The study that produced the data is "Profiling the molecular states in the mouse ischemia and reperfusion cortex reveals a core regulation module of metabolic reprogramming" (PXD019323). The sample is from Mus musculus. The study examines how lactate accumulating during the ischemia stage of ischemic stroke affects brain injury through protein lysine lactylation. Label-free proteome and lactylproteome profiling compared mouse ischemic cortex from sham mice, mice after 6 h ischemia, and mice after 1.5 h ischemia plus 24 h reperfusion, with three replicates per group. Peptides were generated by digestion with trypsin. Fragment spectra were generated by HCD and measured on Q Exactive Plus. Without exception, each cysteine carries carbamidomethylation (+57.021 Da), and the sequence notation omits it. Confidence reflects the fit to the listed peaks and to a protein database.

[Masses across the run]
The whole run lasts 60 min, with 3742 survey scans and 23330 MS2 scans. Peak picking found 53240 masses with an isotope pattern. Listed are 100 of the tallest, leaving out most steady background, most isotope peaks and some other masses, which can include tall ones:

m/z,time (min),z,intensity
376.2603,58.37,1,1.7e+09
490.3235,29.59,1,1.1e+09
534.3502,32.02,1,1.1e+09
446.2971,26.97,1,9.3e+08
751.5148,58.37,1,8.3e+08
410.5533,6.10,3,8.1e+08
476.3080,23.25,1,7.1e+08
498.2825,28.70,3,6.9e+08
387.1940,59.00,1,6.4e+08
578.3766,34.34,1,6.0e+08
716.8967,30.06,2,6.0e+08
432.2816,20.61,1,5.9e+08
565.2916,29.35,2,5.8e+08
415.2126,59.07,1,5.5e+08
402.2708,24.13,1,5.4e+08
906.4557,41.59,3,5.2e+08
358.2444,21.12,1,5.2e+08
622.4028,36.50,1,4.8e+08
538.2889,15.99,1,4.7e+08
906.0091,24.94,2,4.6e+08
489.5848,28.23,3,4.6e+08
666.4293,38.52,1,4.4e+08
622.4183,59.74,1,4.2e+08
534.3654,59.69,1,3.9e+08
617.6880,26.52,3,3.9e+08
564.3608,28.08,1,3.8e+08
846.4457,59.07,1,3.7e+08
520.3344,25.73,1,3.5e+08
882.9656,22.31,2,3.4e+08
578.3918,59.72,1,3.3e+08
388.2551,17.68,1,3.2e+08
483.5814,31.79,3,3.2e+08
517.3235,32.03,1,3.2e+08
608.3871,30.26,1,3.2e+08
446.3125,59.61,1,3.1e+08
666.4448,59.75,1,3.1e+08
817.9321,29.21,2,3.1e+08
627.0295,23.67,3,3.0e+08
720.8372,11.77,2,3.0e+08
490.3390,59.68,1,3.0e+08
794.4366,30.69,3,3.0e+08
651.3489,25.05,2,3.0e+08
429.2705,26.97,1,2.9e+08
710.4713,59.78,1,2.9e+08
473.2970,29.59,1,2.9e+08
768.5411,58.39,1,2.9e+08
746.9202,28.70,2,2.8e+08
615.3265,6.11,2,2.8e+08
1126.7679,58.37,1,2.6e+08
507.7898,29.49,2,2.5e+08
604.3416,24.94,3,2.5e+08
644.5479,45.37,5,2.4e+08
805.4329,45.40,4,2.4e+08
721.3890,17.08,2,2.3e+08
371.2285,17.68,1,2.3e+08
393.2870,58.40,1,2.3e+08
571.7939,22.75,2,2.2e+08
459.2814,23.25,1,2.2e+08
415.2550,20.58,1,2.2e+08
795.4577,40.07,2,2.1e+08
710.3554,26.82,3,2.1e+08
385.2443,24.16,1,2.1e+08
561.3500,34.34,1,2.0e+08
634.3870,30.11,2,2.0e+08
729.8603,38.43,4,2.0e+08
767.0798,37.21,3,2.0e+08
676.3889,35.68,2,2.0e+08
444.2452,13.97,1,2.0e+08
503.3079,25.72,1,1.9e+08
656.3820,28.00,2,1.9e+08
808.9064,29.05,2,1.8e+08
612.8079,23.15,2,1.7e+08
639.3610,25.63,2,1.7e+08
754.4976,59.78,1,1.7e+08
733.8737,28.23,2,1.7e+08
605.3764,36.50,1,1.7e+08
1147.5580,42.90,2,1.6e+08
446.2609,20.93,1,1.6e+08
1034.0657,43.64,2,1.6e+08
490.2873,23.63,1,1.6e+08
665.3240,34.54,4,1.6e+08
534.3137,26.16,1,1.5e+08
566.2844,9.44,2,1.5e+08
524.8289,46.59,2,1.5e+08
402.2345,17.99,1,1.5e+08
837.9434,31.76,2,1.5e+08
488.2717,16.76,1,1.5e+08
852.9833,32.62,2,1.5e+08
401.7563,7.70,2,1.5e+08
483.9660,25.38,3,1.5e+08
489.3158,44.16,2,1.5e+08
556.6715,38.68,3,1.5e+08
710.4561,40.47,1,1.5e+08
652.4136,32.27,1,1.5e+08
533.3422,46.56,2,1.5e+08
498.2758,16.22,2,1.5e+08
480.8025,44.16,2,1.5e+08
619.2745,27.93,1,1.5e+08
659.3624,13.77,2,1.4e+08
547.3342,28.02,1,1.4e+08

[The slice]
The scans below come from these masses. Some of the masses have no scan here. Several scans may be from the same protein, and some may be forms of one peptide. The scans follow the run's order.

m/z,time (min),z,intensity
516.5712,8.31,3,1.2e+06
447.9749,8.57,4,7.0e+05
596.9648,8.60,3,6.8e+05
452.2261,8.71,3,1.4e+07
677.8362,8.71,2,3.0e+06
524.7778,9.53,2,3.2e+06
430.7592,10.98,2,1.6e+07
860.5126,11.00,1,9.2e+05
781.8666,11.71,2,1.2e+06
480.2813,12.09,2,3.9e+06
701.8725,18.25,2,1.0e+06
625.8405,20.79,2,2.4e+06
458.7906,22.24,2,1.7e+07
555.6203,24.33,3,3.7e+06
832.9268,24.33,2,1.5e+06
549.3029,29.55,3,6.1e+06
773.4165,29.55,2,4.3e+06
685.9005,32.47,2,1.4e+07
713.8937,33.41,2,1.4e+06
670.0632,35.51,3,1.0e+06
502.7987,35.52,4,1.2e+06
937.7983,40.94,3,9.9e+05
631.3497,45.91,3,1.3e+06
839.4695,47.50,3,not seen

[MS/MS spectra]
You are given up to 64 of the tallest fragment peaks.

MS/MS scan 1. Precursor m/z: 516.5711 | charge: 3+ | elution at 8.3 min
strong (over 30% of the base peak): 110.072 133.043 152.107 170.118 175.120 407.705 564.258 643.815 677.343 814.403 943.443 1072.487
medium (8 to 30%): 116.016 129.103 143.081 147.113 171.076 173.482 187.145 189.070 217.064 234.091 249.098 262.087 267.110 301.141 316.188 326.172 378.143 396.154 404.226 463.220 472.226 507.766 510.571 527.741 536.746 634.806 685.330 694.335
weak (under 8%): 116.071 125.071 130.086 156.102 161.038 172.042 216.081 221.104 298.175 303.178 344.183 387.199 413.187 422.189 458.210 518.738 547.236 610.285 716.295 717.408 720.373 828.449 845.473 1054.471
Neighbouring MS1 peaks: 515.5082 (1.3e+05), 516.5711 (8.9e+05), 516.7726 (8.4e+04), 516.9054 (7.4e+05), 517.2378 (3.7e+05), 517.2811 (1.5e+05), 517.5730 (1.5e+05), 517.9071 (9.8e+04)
Peptide matches:
* CTK(hib)EEHLCTQR 0.90
Protein: Tropomyosin 3, related sequence 7 (Tpm3-rs7, D3Z2H9)
Fragment ions: 175.120 = y1 | 303.178 = y2 | 404.226 = y3 | 564.258 = y4 | 677.343 = y5 | 814.403 = y6 | 407.705 = y6^2 | 943.443 = y7 | 472.226 = y7^2 | 1072.487 = y8 | 536.746 = y8^2 | 643.815 = y9^2 | 694.335 = y10^2 | 262.087 = b2 | 387.199 = y3-17 | 547.236 = y4-17 | 463.220 = y7-18^2 | 1054.471 = y8-18 | 527.741 = y8-18^2 | 634.806 = y9-18^2 | 685.330 = y10-18^2 | 458.210 = b3-18 | 716.295 = b5-18 | 133.043 = a1 | 234.091 = a2 | 510.571 = precursor-18^3 | 249.098 = int. EH-18 | 267.110 = int. EH | 298.175 = int. TK(hib)-18 | 316.188 = int. TK(hib) | 326.172 = int. K(hib)E-18 | 344.183 = int. K(hib)E | 378.143 = int. EEH-18 | 396.154 = int. EEH | 610.285 = int. K(hib)EEH | 110.072 = Imm-H

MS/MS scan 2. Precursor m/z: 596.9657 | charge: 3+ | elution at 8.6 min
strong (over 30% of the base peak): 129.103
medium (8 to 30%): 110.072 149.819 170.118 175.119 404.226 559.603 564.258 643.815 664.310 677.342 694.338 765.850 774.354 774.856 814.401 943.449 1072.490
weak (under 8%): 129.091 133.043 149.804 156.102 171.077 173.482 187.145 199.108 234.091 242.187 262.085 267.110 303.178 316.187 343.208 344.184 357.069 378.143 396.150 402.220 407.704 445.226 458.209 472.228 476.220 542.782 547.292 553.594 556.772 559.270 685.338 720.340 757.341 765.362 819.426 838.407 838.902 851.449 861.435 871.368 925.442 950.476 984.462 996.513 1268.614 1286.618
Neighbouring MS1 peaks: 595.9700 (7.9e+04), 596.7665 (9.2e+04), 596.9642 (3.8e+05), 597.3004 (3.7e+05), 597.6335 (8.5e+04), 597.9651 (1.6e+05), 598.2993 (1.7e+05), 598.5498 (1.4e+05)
Compared with scan 1, this peptide measures about 241.18 Da heavier. The peaks in common include that scan's y5, y6, y6^2, y7, y7^2, y8, y9^2 and y10^2.
Peptide matches:
* LKCTK(hib)EEHLCTQR 0.90
Protein: Tropomyosin 3, related sequence 7 (Tpm3-rs7, D3Z2H9)
Fragment ions: 175.119 = y1 | 303.178 = y2 | 404.226 = y3 | 564.258 = y4 | 677.342 = y5 | 814.401 = y6 | 407.704 = y6^2 | 943.449 = y7 | 472.228 = y7^2 | 1072.490 = y8 | 1286.618 = y9 | 643.815 = y9^2 | 694.338 = y10^2 | 774.354 = y11^2 | 838.407 = y12^2 | 559.270 = y12^3 | 242.187 = b2 | 402.220 = b3 | 556.772 = b8^2 | 925.442 = y7-18 | 1268.614 = y9-18 | 685.338 = y10-18^2 | 234.091 = int. CT-28 | 262.085 = int. CT | 267.110 = int. EH | 316.187 = int. TK(hib) | 344.184 = int. K(hib)E | 378.143 = int. EEH-18 | 396.150 = int. EEH | 458.209 = int. CTK(hib)-18 | 476.220 = int. CTK(hib) | 110.072 = Imm-H | 133.043 = Imm-C(cam) | 559.603 = y12^3 13C | 774.856 = y11^2 13C

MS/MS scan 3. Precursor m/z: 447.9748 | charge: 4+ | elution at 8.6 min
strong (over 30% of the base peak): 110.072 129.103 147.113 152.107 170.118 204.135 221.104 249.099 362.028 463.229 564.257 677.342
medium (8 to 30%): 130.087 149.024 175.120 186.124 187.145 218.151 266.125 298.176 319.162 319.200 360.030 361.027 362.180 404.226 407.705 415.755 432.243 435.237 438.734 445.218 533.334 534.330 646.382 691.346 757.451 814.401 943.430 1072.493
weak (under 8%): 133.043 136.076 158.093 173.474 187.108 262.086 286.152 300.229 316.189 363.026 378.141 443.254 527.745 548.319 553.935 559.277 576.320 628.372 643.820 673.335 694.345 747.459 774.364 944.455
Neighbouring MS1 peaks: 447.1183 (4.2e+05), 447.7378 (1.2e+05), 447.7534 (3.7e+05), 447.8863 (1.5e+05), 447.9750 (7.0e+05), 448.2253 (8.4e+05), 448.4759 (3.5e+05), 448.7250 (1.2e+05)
Same neutral mass as scan 2, in a different charge state and at about the same time. Recurring here: that scan's y6, y6^2, y7, y8, y9^2, y10^2, y11^2 and y12^3.
Peptide matches:
* LKCTK(hib)EEHLCTQR 0.80
* LK(hib)CTKEEHLCTQR 0.05
Protein: Tropomyosin 3, related sequence 7 (Tpm3-rs7, D3Z2H9)
Fragment ions under the best match: 175.120 = y1 | 404.226 = y3 | 564.257 = y4 | 677.342 = y5 | 814.401 = y6 | 407.705 = y6^2 | 943.430 = y7 | 1072.493 = y8 | 643.820 = y9^2 | 694.345 = y10^2 | 463.229 = y10^3 | 774.364 = y11^2 | 559.277 = y12^3 | 158.093 = y1-17 | 286.152 = y2-17 | 527.745 = y8-18^2 | 110.072 = Imm-H | 133.043 = Imm-C(cam)

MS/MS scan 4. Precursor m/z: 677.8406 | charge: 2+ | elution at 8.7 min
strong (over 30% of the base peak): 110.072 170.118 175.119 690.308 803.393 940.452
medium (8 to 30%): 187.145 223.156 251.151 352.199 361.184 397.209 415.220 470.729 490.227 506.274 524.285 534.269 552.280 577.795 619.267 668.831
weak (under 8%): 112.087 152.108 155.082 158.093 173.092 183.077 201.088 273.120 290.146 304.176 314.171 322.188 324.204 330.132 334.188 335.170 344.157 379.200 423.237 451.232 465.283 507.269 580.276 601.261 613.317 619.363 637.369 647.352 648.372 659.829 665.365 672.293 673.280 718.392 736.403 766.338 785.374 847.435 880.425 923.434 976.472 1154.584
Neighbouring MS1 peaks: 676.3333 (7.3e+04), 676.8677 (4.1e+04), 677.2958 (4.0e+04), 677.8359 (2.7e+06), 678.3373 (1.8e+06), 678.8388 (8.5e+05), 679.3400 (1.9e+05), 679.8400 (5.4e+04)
Peptide matches:
* EAK(hib)HIAEEADR 0.90
Protein: Tropomyosin 3, related sequence 7 (Tpm3-rs7, D3Z2H9)
Fragment ions: 175.119 = y1 | 290.146 = y2 | 361.184 = y3 | 490.227 = y4 | 619.267 = y5 | 690.308 = y6 | 803.393 = y7 | 940.452 = y8 | 470.729 = y8^2 | 1154.584 = y9 | 577.795 = y9^2 | 613.317 = y10^2 | 201.088 = b2 | 415.220 = b3 | 552.280 = b4 | 665.365 = b5 | 736.403 = b6 | 158.093 = y1-17 | 273.120 = y2-17 | 344.157 = y3-17 | 601.261 = y5-18 | 672.293 = y6-18 | 673.280 = y6-17 | 785.374 = y7-18 | 183.077 = b2-18 | 397.209 = b3-18 | 534.269 = b4-18 | 647.352 = b5-18 | 718.392 = b6-18 | 847.435 = b7-18 | 976.472 = b8-18 | 173.092 = a2 | 524.285 = a4 | 637.369 = a5 | 668.831 = precursor-18^2 | 223.156 = int. HI-28 | 251.151 = int. HI | 314.171 = int. IAE | 322.188 = int. HIA | 324.204 = int. K(hib)H-28 | 330.132 = int. AEE | 352.199 = int. K(hib)H | 423.237 = int. AK(hib)H | 451.232 = int. HIAE | 465.283 = int. K(hib)HI | 110.072 = Imm-H | 112.087 = Imm-R-17

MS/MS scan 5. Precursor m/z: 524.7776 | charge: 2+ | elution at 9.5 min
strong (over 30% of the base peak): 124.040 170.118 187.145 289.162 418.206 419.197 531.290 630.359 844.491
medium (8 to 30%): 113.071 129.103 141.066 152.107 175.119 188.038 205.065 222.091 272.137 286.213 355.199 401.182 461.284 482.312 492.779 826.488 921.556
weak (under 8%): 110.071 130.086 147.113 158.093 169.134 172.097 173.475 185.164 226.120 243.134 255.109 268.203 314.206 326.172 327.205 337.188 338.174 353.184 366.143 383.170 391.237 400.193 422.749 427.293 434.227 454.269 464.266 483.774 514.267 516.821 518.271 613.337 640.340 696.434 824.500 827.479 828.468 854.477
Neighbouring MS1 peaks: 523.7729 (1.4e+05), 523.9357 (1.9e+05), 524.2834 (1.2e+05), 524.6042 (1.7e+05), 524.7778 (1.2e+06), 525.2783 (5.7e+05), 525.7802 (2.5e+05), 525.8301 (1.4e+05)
Peptide matches:
* GM(ox)K(hib)VIENR 0.90
Protein: Tropomyosin 3, related sequence 7 (Tpm3-rs7, D3Z2H9) (or a close relative)
Fragment ions: 175.119 = y1 | 289.162 = y2 | 418.206 = y3 | 531.290 = y4 | 630.359 = y5 | 844.491 = y6 | 422.749 = y6^2 | 205.065 = b2 | 419.197 = b3 | 518.271 = b4 | 158.093 = y1-17 | 272.137 = y2-17 | 400.193 = y3-18 | 514.267 = y4-17 | 826.488 = y6-18 | 141.066 = b2-64 | 355.199 = b3-64 | 401.182 = b3-18 | 454.269 = b4-64 | 613.337 = b5-18 | 492.779 = precursor-64^2 | 243.134 = int. IE | 286.213 = int. K(hib)V-28 | 314.206 = int. K(hib)V | 427.293 = int. K(hib)VI

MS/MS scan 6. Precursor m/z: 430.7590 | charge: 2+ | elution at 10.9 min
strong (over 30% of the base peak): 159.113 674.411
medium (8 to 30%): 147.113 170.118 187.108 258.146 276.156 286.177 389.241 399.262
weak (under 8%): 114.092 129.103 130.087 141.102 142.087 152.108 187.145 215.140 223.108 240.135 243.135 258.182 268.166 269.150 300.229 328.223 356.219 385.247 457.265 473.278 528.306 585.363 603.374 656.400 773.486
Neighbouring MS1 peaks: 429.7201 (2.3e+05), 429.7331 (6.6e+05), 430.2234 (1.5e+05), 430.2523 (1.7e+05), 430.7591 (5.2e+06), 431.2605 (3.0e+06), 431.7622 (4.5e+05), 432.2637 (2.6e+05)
Peptide matches:
* SVAK(hib)LEK 0.90
Protein: Tropomyosin 3, related sequence 7 (Tpm3-rs7, D3Z2H9) (or a close relative)
Fragment ions: 147.113 = y1 | 276.156 = y2 | 389.241 = y3 | 603.374 = y4 | 674.411 = y5 | 773.486 = y6 | 187.108 = b2 | 258.146 = b3 | 585.363 = b5 | 129.103 = y1-18 | 130.087 = y1-17 | 656.400 = y5-18 | 240.135 = b3-18 | 159.113 = a2 | 215.140 = int. LE-28 | 243.135 = int. LE | 258.182 = int. AK(hib)-28 | 286.177 = int. AK(hib) | 300.229 = int. K(hib)L-28 | 328.223 = int. K(hib)L | 385.247 = int. VAK(hib) | 399.262 = int. AK(hib)L | 457.265 = int. K(hib)LE | 528.306 = int. AK(hib)LE

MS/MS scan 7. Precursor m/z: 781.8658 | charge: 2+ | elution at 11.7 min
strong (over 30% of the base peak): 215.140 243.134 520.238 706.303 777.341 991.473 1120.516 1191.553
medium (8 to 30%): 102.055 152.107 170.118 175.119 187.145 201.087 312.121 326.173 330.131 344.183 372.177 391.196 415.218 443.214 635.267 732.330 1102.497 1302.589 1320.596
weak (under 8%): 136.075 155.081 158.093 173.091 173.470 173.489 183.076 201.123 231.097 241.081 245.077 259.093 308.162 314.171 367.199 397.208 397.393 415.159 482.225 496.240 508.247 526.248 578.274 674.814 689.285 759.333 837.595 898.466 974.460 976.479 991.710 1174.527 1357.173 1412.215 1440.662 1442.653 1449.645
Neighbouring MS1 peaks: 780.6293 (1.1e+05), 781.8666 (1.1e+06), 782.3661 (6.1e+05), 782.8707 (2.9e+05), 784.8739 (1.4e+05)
Peptide matches:
* LEEAEK(hib)AADESER 0.90
Protein: Tropomyosin 3, related sequence 7 (Tpm3-rs7, D3Z2H9) (or a close relative)
Fragment ions: 175.119 = y1 | 391.196 = y3 | 520.238 = y4 | 635.267 = y5 | 706.303 = y6 | 777.341 = y7 | 991.473 = y8 | 496.240 = y8^2 | 1120.516 = y9 | 1191.553 = y10 | 1320.596 = y11 | 1449.645 = y12 | 243.134 = b2 | 372.177 = b3 | 443.214 = b4 | 158.093 = y1-17 | 759.333 = y7-18 | 1102.497 = y9-18 | 1174.527 = y10-17 | 1302.589 = y11-18 | 215.140 = a2 | 344.183 = a3 | 415.218 = a4 | 173.091 = int. EA-28 | 183.076 = int. EA-18 | 201.087 = int. EA | 231.097 = int. EE-28 | 241.081 = int. EE-18 | 245.077 = int. DE | 259.093 = int. EE | 312.121 = int. EEA-18 | 330.131 = int. EEA | 102.055 = Imm-E

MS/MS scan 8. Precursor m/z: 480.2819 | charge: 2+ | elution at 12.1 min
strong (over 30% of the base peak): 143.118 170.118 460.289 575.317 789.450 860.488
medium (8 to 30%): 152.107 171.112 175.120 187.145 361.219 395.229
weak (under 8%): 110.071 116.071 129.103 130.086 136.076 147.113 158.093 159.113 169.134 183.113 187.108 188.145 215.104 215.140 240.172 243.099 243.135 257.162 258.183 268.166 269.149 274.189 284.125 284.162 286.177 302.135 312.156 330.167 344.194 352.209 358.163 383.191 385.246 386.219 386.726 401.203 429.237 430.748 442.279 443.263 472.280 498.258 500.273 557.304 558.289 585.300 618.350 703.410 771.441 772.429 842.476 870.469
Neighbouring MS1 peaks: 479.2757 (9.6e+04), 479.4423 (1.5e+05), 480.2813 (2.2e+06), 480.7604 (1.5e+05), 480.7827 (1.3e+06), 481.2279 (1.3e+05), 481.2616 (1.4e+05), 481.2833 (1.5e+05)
Peptide matches:
* VAK(hib)DVSVR 0.90
Protein: Microtubule cross-linking factor 1 (Mtcl1, Q3UHU5) (or a close relative)
Fragment ions: 175.120 = y1 | 274.189 = y2 | 361.219 = y3 | 460.289 = y4 | 575.317 = y5 | 789.450 = y6 | 395.229 = y6^2 | 860.488 = y7 | 430.748 = y7^2 | 171.112 = b2 | 385.246 = b3 | 500.273 = b4 | 158.093 = y1-17 | 257.162 = y2-17 | 344.194 = y3-17 | 442.279 = y4-18 | 443.263 = y4-17 | 557.304 = y5-18 | 558.289 = y5-17 | 771.441 = y6-18 | 772.429 = y6-17 | 386.219 = y6-18^2 | 842.476 = y7-18 | 143.118 = a2 | 472.280 = a4 | 159.113 = int. VS-28 | 187.108 = int. VS | 215.104 = int. DV | 258.183 = int. AK(hib)-28 | 284.125 = int. DVS-18 | 286.177 = int. AK(hib) | 302.135 = int. DVS | 330.167 = int. K(hib)D | 401.203 = int. AK(hib)D | 429.237 = int. K(hib)DV

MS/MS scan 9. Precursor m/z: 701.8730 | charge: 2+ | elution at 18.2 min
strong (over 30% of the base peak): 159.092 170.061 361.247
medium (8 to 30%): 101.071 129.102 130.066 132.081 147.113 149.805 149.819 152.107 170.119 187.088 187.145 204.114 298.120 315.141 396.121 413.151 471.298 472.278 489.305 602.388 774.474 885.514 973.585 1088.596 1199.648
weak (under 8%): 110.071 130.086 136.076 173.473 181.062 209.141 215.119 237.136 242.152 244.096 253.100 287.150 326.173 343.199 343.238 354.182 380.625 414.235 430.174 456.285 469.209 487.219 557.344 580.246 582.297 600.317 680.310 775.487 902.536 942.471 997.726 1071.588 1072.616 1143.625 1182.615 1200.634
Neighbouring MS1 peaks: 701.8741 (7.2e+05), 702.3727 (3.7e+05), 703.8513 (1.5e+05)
Peptide matches:
* WQDAQATLQK(hib)K 0.90
Protein: Sorting nexin-1 (Snx1, Q9WV80)
Fragment ions: 147.113 = y1 | 361.247 = y2 | 489.305 = y3 | 602.388 = y4 | 774.474 = y6 | 902.536 = y7 | 973.585 = y8 | 1088.596 = y9 | 315.141 = b2 | 430.174 = b3 | 129.102 = y1-18 | 130.086 = y1-17 | 471.298 = y3-18 | 472.278 = y3-17 | 885.514 = y7-17 | 600.317 = y10-17^2 | 298.120 = b2-17 | 413.151 = b3-17 | 287.150 = a2 | 242.152 = int. LQ | 244.096 = int. QD | 343.199 = int. QK(hib) | 414.235 = int. QATL | 456.285 = int. LQK(hib) | 101.071 = Imm-Q | 159.092 = Imm-W

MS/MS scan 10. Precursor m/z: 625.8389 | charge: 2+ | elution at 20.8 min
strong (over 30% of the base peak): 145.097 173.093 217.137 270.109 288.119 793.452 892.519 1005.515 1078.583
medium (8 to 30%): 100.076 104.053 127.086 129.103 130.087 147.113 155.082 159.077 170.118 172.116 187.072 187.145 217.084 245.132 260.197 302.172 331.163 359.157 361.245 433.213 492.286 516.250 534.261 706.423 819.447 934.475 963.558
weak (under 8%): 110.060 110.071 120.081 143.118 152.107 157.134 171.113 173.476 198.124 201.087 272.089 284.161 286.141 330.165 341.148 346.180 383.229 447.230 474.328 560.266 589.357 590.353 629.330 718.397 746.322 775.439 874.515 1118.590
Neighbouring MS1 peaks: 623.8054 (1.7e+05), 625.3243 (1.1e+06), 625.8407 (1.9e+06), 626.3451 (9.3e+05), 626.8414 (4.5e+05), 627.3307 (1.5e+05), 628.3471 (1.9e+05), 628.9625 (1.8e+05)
Peptide matches:
* ATDAVSK(hib)MTIK 0.90
Protein: Sorting nexin-1 (Snx1, Q9WV80)
Fragment ions: 147.113 = y1 | 260.197 = y2 | 361.245 = y3 | 492.286 = y4 | 706.423 = y5 | 793.452 = y6 | 892.519 = y7 | 963.558 = y8 | 1078.583 = y9 | 173.093 = b2 | 288.119 = b3 | 359.157 = b4 | 129.103 = y1-18 | 130.087 = y1-17 | 775.439 = y6-18 | 874.515 = y7-18 | 155.082 = b2-18 | 270.109 = b3-18 | 341.148 = b4-18 | 145.097 = a2 | 331.163 = a4 | 143.118 = int. AV-28 | 159.077 = int. DA-28 | 171.113 = int. AV | 187.072 = int. DA | 217.084 = int. TD | 284.161 = int. SK(hib)-18 | 286.141 = int. DAV | 302.172 = int. SK(hib) | 346.180 = int. K(hib)M | 433.213 = int. SK(hib)M | 447.230 = int. K(hib)MT | 534.261 = int. SK(hib)MT | 104.053 = Imm-M

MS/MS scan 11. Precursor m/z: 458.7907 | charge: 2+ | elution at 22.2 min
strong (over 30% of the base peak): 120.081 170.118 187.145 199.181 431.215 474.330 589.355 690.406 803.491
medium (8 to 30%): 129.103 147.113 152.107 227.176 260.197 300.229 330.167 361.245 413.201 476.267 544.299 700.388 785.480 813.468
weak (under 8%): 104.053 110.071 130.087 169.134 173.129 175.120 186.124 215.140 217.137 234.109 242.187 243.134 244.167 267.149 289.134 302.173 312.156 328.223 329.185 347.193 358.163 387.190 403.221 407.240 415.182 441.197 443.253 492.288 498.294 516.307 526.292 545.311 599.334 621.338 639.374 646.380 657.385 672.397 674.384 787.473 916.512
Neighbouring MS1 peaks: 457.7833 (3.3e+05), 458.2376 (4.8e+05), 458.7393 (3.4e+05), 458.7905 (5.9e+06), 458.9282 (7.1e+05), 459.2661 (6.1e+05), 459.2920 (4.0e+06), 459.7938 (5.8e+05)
Peptide matches:
* ILTDK(hib)LK 0.90
Protein: Tropomyosin 3, related sequence 7 (Tpm3-rs7, D3Z2H9)
Fragment ions: 147.113 = y1 | 260.197 = y2 | 474.330 = y3 | 589.355 = y4 | 690.406 = y5 | 803.491 = y6 | 227.176 = b2 | 328.223 = b3 | 443.253 = b4 | 657.385 = b5 | 129.103 = y1-18 | 130.087 = y1-17 | 242.187 = y2-18 | 672.397 = y5-18 | 785.480 = y6-18 | 639.374 = b5-18 | 199.181 = a2 | 300.229 = a3 | 187.145 = int. LT-28 | 215.140 = int. LT | 302.173 = int. DK(hib)-28 | 330.167 = int. DK(hib) | 413.201 = int. TDK(hib)-18 | 431.215 = int. TDK(hib) | 544.299 = int. LTDK(hib)

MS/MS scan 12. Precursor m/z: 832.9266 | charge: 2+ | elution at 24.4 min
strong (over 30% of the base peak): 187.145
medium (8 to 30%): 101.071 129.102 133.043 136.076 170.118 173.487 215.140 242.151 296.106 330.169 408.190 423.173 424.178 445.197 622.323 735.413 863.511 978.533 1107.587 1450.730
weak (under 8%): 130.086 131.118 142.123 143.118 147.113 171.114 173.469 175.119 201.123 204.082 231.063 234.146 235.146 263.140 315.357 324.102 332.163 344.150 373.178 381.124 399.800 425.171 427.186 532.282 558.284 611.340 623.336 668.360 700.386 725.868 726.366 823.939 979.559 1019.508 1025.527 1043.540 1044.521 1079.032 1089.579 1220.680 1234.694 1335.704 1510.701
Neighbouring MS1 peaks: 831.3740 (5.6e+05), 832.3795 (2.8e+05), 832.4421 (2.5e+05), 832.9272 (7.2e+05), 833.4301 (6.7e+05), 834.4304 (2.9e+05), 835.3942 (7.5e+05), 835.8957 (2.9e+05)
Peptide matches:
* TIDDLEDKLK(hib)CTK 0.90
Protein: Tropomyosin 3, related sequence 7 (Tpm3-rs7, D3Z2H9)
Fragment ions: 147.113 = y1 | 408.190 = y3 | 622.323 = y4 | 735.413 = y5 | 863.511 = y6 | 978.533 = y7 | 1107.587 = y8 | 1220.680 = y9 | 1335.704 = y10 | 668.360 = y10^2 | 1450.730 = y11 | 725.868 = y11^2 | 215.140 = b2 | 330.169 = b3 | 445.197 = b4 | 558.284 = b5 | 1043.540 = b9 | 129.102 = y1-18 | 130.086 = y1-17 | 1089.579 = y8-18 | 427.186 = b4-18 | 1025.527 = b9-18 | 187.145 = a2 | 823.939 = precursor-18^2 | 231.063 = int. DD | 344.150 = int. IDD | 373.178 = int. EDK | 133.043 = Imm-C(cam)

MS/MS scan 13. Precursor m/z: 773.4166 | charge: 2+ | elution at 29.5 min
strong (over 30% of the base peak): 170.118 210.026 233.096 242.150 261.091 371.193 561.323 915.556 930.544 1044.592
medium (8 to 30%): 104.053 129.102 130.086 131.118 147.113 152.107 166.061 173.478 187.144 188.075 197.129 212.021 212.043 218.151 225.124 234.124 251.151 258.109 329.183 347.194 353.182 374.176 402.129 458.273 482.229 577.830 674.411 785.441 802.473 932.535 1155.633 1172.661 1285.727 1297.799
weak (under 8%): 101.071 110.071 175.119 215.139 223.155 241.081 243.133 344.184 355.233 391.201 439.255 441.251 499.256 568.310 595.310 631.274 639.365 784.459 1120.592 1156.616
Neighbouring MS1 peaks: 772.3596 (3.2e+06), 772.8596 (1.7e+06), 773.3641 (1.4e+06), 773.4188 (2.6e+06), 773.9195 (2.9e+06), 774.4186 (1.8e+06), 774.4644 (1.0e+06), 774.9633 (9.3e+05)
Peptide matches:
* MELQEIQLK(hib)EAK 0.45
* MEIQEIQLK(hib)EAK 0.45
Protein: Tropomyosin 3, related sequence 7 (Tpm3-rs7, D3Z2H9) (or a close relative)
Fragment ions under the best match: 147.113 = y1 | 218.151 = y2 | 347.194 = y3 | 561.323 = y4 | 674.411 = y5 | 802.473 = y6 | 915.556 = y7 | 458.273 = y7^2 | 1044.592 = y8 | 1172.661 = y9 | 1285.727 = y10 | 261.091 = b2 | 374.176 = b3 | 631.274 = b5 | 129.102 = y1-18 | 130.086 = y1-17 | 329.183 = y3-18 | 784.459 = y6-18 | 785.441 = y6-17 | 1155.633 = y9-17 | 577.830 = y9-18^2 | 233.096 = a2 | 215.139 = int. EL-28 | 225.124 = int. EL-18 | 242.150 = int. LQ | 243.133 = int. EL | 258.109 = int. QE | 344.184 = int. K(hib)E | 353.182 = int. ELQ-18 | 355.233 = int. IQL | 371.193 = int. ELQ | 499.256 = int. QEIQ | 101.071 = Imm-Q | 104.053 = Imm-M

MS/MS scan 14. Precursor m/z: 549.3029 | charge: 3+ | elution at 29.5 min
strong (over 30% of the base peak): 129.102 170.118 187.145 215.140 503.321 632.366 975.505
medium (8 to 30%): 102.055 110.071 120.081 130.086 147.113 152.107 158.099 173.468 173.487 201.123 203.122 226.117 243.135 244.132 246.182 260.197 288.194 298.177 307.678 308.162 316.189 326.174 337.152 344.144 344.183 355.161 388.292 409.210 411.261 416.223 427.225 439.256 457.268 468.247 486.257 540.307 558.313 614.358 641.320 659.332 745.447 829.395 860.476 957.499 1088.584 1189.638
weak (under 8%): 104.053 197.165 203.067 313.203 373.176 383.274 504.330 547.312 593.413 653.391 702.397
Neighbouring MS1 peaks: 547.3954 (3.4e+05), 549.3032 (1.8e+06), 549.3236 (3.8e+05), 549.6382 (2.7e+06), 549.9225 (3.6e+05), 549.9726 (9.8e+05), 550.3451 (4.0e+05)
Peptide matches:
* LEK(hib)TIDDLEDKLK 0.90
Protein: Tropomyosin 3, related sequence 7 (Tpm3-rs7, D3Z2H9)
Fragment ions: 147.113 = y1 | 260.197 = y2 | 388.292 = y3 | 503.321 = y4 | 632.366 = y5 | 745.447 = y6 | 860.476 = y7 | 975.505 = y8 | 1088.584 = y9 | 1189.638 = y10 | 702.397 = y11^2 | 243.135 = b2 | 457.268 = b3 | 558.313 = b4 | 129.102 = y1-18 | 130.086 = y1-17 | 614.358 = y5-18 | 307.678 = y5-18^2 | 957.499 = y8-18 | 439.256 = b3-18 | 540.307 = b4-18 | 653.391 = b5-18 | 215.140 = a2 | 244.132 = int. DK | 288.194 = int. K(hib)T-28 | 298.177 = int. K(hib)T-18 | 316.189 = int. K(hib)T | 326.174 = int. EK(hib)-18 | 344.144 = int. IDD | 344.183 = int. EK(hib) | 355.161 = int. EDK-18 | 373.176 = int. EDK | 486.257 = int. LEDK | 102.055 = Imm-E

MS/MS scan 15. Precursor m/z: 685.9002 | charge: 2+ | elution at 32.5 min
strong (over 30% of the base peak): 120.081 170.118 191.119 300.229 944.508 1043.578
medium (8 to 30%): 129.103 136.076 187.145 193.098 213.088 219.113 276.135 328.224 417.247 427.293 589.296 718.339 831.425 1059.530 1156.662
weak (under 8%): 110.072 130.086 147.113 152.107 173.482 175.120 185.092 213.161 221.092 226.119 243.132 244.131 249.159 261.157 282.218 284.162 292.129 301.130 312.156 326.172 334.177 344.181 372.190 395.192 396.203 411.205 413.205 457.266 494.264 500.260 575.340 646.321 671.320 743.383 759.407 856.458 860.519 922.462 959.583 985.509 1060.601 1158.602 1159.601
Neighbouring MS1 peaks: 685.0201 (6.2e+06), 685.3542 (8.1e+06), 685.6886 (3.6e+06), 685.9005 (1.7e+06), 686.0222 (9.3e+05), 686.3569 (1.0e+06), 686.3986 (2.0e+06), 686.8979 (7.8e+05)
Peptide matches:
* K(hib)LVIIEGDLER 0.90
Protein: Tropomyosin 3, related sequence 7 (Tpm3-rs7, D3Z2H9)
Fragment ions: 175.120 = y1 | 417.247 = y3 | 589.296 = y5 | 718.339 = y6 | 831.425 = y7 | 944.508 = y8 | 1043.578 = y9 | 1156.662 = y10 | 328.224 = b2 | 427.293 = b3 | 187.145 = a1 | 300.229 = a2 | 213.161 = int. LV | 243.132 = int. IE

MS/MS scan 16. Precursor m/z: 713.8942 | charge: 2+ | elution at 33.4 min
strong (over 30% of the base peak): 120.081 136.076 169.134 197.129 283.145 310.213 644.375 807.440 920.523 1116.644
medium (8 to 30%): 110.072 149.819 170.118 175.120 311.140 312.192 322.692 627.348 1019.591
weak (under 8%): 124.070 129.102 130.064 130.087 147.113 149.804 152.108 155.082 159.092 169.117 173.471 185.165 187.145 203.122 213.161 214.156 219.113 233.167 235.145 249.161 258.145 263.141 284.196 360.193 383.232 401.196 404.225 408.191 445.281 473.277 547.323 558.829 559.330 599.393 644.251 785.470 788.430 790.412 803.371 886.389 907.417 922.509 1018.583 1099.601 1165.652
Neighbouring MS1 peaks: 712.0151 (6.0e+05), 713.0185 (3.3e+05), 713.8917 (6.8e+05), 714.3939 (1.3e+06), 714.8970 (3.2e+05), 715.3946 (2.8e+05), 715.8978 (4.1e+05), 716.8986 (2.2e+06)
Peptide matches:
* FYPVLYPK(hib)ASR 0.90
Protein: Rap1 GTPase-activating protein 1 (Rap1gap, A2ALS5)
Fragment ions: 175.120 = y1 | 547.323 = y4 | 644.375 = y5 | 322.692 = y5^2 | 807.440 = y6 | 404.225 = y6^2 | 920.523 = y7 | 1019.591 = y8 | 1116.644 = y9 | 558.829 = y9^2 | 311.140 = b2 | 408.191 = b3 | 627.348 = y5-17 | 790.412 = y6-17 | 283.145 = a2 | 169.134 = int. PV-28 | 185.165 = int. VL-28 | 197.129 = int. PV | 213.161 = int. VL | 284.196 = int. PK(hib)-28 | 310.213 = int. PVL | 312.192 = int. PK(hib) | 360.193 = int. YPV | 383.232 = int. PK(hib)A | 473.277 = int. YPVL | 120.081 = Imm-F | 136.076 = Imm-Y | 559.330 = y9^2 13C

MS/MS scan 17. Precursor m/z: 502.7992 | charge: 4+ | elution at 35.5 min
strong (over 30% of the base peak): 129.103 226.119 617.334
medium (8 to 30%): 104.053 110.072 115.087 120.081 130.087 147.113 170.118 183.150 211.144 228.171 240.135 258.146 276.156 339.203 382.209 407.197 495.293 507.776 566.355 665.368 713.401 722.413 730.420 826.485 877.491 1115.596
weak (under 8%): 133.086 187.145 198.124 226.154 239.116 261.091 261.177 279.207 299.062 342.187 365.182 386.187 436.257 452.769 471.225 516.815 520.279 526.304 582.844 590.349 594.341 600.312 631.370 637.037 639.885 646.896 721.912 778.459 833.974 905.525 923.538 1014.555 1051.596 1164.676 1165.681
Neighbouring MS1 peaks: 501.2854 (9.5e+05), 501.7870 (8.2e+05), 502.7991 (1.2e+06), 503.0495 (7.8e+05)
Peptide matches:
* VKPQLLK(hib)THFLPLMEK 0.90
Protein: Ryanodine receptor 2 (Ryr2, E9Q401)
Fragment ions: 147.113 = y1 | 276.156 = y2 | 407.197 = y3 | 520.279 = y4 | 617.334 = y5 | 730.420 = y6 | 877.491 = y7 | 1014.555 = y8 | 507.776 = y8^2 | 1115.596 = y9 | 665.368 = y10^2 | 721.912 = y11^2 | 778.459 = y12^2 | 594.341 = y14^3 | 637.037 = y15^3 | 228.171 = b2 | 639.885 = b10^2 | 129.103 = y1-18 | 130.087 = y1-17 | 258.146 = y2-18 | 600.312 = y5-17 | 713.401 = y6-17 | 833.974 = y13-17^2 | 211.144 = b2-17 | 436.257 = b4-17 | 631.370 = b10-17^2 | 198.124 = int. PQ-28 | 226.119 = int. PQ | 226.154 = int. KP | 239.116 = int. TH | 261.091 = int. ME | 339.203 = int. PQL | 342.187 = int. PLM | 471.225 = int. PLME | 104.053 = Imm-M | 110.072 = Imm-H | 120.081 = Imm-F | 722.413 = y11^2 13C

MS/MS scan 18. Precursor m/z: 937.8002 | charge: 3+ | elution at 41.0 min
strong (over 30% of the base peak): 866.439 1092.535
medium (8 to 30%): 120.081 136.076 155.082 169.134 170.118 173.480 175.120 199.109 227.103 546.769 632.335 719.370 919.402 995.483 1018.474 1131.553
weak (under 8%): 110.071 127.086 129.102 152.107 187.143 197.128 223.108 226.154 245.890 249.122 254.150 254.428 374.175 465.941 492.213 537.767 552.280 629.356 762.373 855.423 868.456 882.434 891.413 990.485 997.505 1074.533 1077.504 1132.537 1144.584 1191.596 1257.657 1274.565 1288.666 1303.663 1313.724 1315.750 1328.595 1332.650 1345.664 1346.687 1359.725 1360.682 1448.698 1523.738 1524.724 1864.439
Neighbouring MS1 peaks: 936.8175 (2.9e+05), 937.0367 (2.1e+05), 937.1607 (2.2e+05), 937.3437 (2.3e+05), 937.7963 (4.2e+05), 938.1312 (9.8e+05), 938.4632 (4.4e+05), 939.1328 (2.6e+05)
Peptide matches:
* YSEGMK(hib)HVLSTFGPVPEFSGATVER 0.85
* another sequence or form 0.15
Protein: Lambda-crystallin homolog (Cryl1, Q99KP3)
Fragment ions: 175.120 = y1 | 632.335 = y6 | 719.370 = y7 | 866.439 = y8 | 995.483 = y9 | 1092.535 = y10 | 546.769 = y10^2 | 1191.596 = y11 | 1288.666 = y12 | 1345.664 = y13 | 919.402 = b7 | 1018.474 = b8 | 1131.553 = b9 | 1523.738 = b13 | 762.373 = b13^2 | 1074.533 = y10-18 | 537.767 = y10-18^2 | 1448.698 = b12-18 | 223.108 = a2 | 127.086 = int. GP-28 | 155.082 = int. GP | 169.134 = int. PV-28 | 197.128 = int. PV | 199.109 = int. PE-28 | 227.103 = int. PE | 254.150 = int. GPV | 374.175 = int. PEF | 110.071 = Imm-H | 120.081 = Imm-F | 136.076 = Imm-Y

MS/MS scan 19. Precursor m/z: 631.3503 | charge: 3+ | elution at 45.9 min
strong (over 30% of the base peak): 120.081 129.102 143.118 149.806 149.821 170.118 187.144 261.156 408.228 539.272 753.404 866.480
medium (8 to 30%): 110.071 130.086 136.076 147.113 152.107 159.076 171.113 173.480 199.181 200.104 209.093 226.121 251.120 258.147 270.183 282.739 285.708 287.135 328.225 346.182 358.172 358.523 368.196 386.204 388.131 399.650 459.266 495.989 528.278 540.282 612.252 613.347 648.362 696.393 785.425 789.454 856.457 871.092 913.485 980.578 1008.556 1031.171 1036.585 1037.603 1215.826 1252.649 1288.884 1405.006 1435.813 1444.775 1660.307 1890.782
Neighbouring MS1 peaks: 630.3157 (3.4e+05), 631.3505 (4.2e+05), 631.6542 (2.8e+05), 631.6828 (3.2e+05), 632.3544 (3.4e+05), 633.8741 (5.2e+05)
Peptide matches:
* AVGTQALSGAGLLK(hib)MFNK 0.90
Protein: Sorting nexin-1 (Snx1, Q9WV80)
Fragment ions: 147.113 = y1 | 261.156 = y2 | 408.228 = y3 | 539.272 = y4 | 753.404 = y5 | 866.480 = y6 | 1036.585 = y8 | 1435.813 = y13 | 171.113 = b2 | 528.278 = b6 | 785.425 = b9 | 856.457 = b10 | 913.485 = b11 | 129.102 = y1-18 | 130.086 = y1-17 | 1008.556 = b12-18 | 143.118 = a2 | 159.076 = int. GT | 200.104 = int. QA | 258.147 = int. VGT | 287.135 = int. GTQ | 328.225 = int. LK(hib) | 346.182 = int. K(hib)M | 358.172 = int. GTQA | 386.204 = int. VGTQ | 459.266 = int. LK(hib)M | 120.081 = Imm-F

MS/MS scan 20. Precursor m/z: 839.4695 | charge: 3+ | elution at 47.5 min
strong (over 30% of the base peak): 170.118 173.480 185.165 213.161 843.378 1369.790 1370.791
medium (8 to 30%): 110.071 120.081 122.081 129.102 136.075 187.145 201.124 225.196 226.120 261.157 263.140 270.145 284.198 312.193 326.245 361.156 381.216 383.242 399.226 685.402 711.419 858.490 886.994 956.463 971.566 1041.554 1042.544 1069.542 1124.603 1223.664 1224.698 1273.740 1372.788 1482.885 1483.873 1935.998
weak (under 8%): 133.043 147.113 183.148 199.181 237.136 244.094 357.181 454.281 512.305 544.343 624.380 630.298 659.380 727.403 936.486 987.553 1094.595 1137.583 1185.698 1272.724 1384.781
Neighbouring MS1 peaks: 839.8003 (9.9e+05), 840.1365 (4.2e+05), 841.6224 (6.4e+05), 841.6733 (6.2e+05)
Peptide matches:
* VILSSSSSCLLPSK(hib)LFSGLAHVK 0.90
Protein: Lambda-crystallin homolog (Cryl1, Q99KP3)
Fragment ions: 147.113 = y1 | 383.242 = y3 | 454.281 = y4 | 624.380 = y6 | 711.419 = y7 | 858.490 = y8 | 971.566 = y9 | 1185.698 = y10 | 1272.724 = y11 | 1369.790 = y12 | 685.402 = y12^2 | 1482.885 = y13 | 213.161 = b2 | 326.245 = b3 | 129.102 = y1-18 | 185.165 = a2 | 361.156 = int. SCL | 381.216 = int. PSK(hib)-18 | 399.226 = int. PSK(hib) | 659.380 = int. PSK(hib)LF | 110.071 = Imm-H | 120.081 = Imm-F | 133.043 = Imm-C(cam) | 1370.791 = y12 13C

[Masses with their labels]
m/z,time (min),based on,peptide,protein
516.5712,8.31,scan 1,CTK(hib)EEHLCTQR,Tpm3-rs7
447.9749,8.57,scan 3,LKCTK(hib)EEHLCTQR (site uncertain),Tpm3-rs7
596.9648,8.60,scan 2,LKCTK(hib)EEHLCTQR,Tpm3-rs7
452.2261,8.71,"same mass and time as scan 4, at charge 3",EAK(hib)HIAEEADR,Tpm3-rs7
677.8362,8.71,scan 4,EAK(hib)HIAEEADR,Tpm3-rs7
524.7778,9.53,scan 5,GM(ox)K(hib)VIENR,Tpm3-rs7 (or a close relative)
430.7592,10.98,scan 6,SVAK(hib)LEK,Tpm3-rs7 (or a close relative)
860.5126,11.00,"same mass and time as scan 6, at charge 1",SVAK(hib)LEK,Tpm3-rs7 (or a close relative)
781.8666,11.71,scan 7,LEEAEK(hib)AADESER,Tpm3-rs7 (or a close relative)
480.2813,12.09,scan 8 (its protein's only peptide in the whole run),VAK(hib)DVSVR,Mtcl1 (or a close relative) (rests on one peptide)
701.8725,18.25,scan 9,WQDAQATLQK(hib)K,Snx1
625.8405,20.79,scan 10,ATDAVSK(hib)MTIK,Snx1
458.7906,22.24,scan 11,ILTDK(hib)LK,Tpm3-rs7
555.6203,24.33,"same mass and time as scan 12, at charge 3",TIDDLEDKLK(hib)CTK,Tpm3-rs7
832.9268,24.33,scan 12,TIDDLEDKLK(hib)CTK,Tpm3-rs7
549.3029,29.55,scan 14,LEK(hib)TIDDLEDKLK,Tpm3-rs7
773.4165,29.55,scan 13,MELQEIQLK(hib)EAK (I or L uncertain),Tpm3-rs7 (or a close relative)
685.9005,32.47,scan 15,K(hib)LVIIEGDLER,Tpm3-rs7
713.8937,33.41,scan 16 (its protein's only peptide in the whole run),FYPVLYPK(hib)ASR,Rap1gap (rests on one peptide)
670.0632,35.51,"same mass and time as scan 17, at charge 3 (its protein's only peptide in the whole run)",VKPQLLK(hib)THFLPLMEK,Ryr2 (rests on one peptide)
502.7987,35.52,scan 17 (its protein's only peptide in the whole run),VKPQLLK(hib)THFLPLMEK,Ryr2 (rests on one peptide)
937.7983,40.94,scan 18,YSEGMK(hib)HVLSTFGPVPEFSGATVER,Cryl1
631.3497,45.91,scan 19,AVGTQALSGAGLLK(hib)MFNK,Snx1
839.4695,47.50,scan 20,VILSSSSSCLLPSK(hib)LFSGLAHVK,Cryl1

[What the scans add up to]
- Scans 1, 2, 3, 4, 5, 6, 7, 11, 12, 13, 14 and 15: 11 peptides of Tropomyosin 3, related sequence 7 (Tpm3-rs7, D3Z2H9). These scans cover residues 77-97, 105-124, 132-142, 191-197 and 209-236 of its 248 residues. 4 of the peptides could also come from a close relative.
- Scans 9, 10 and 19: 3 peptides of Sorting nexin-1 (Snx1, Q9WV80). These scans cover residues 273-301 and 420-430 of its 522 residues.
- Scans 18 and 20: 2 peptides of Lambda-crystallin homolog (Cryl1, Q99KP3). These scans cover residues 117-139 and 255-279 of its 319 residues.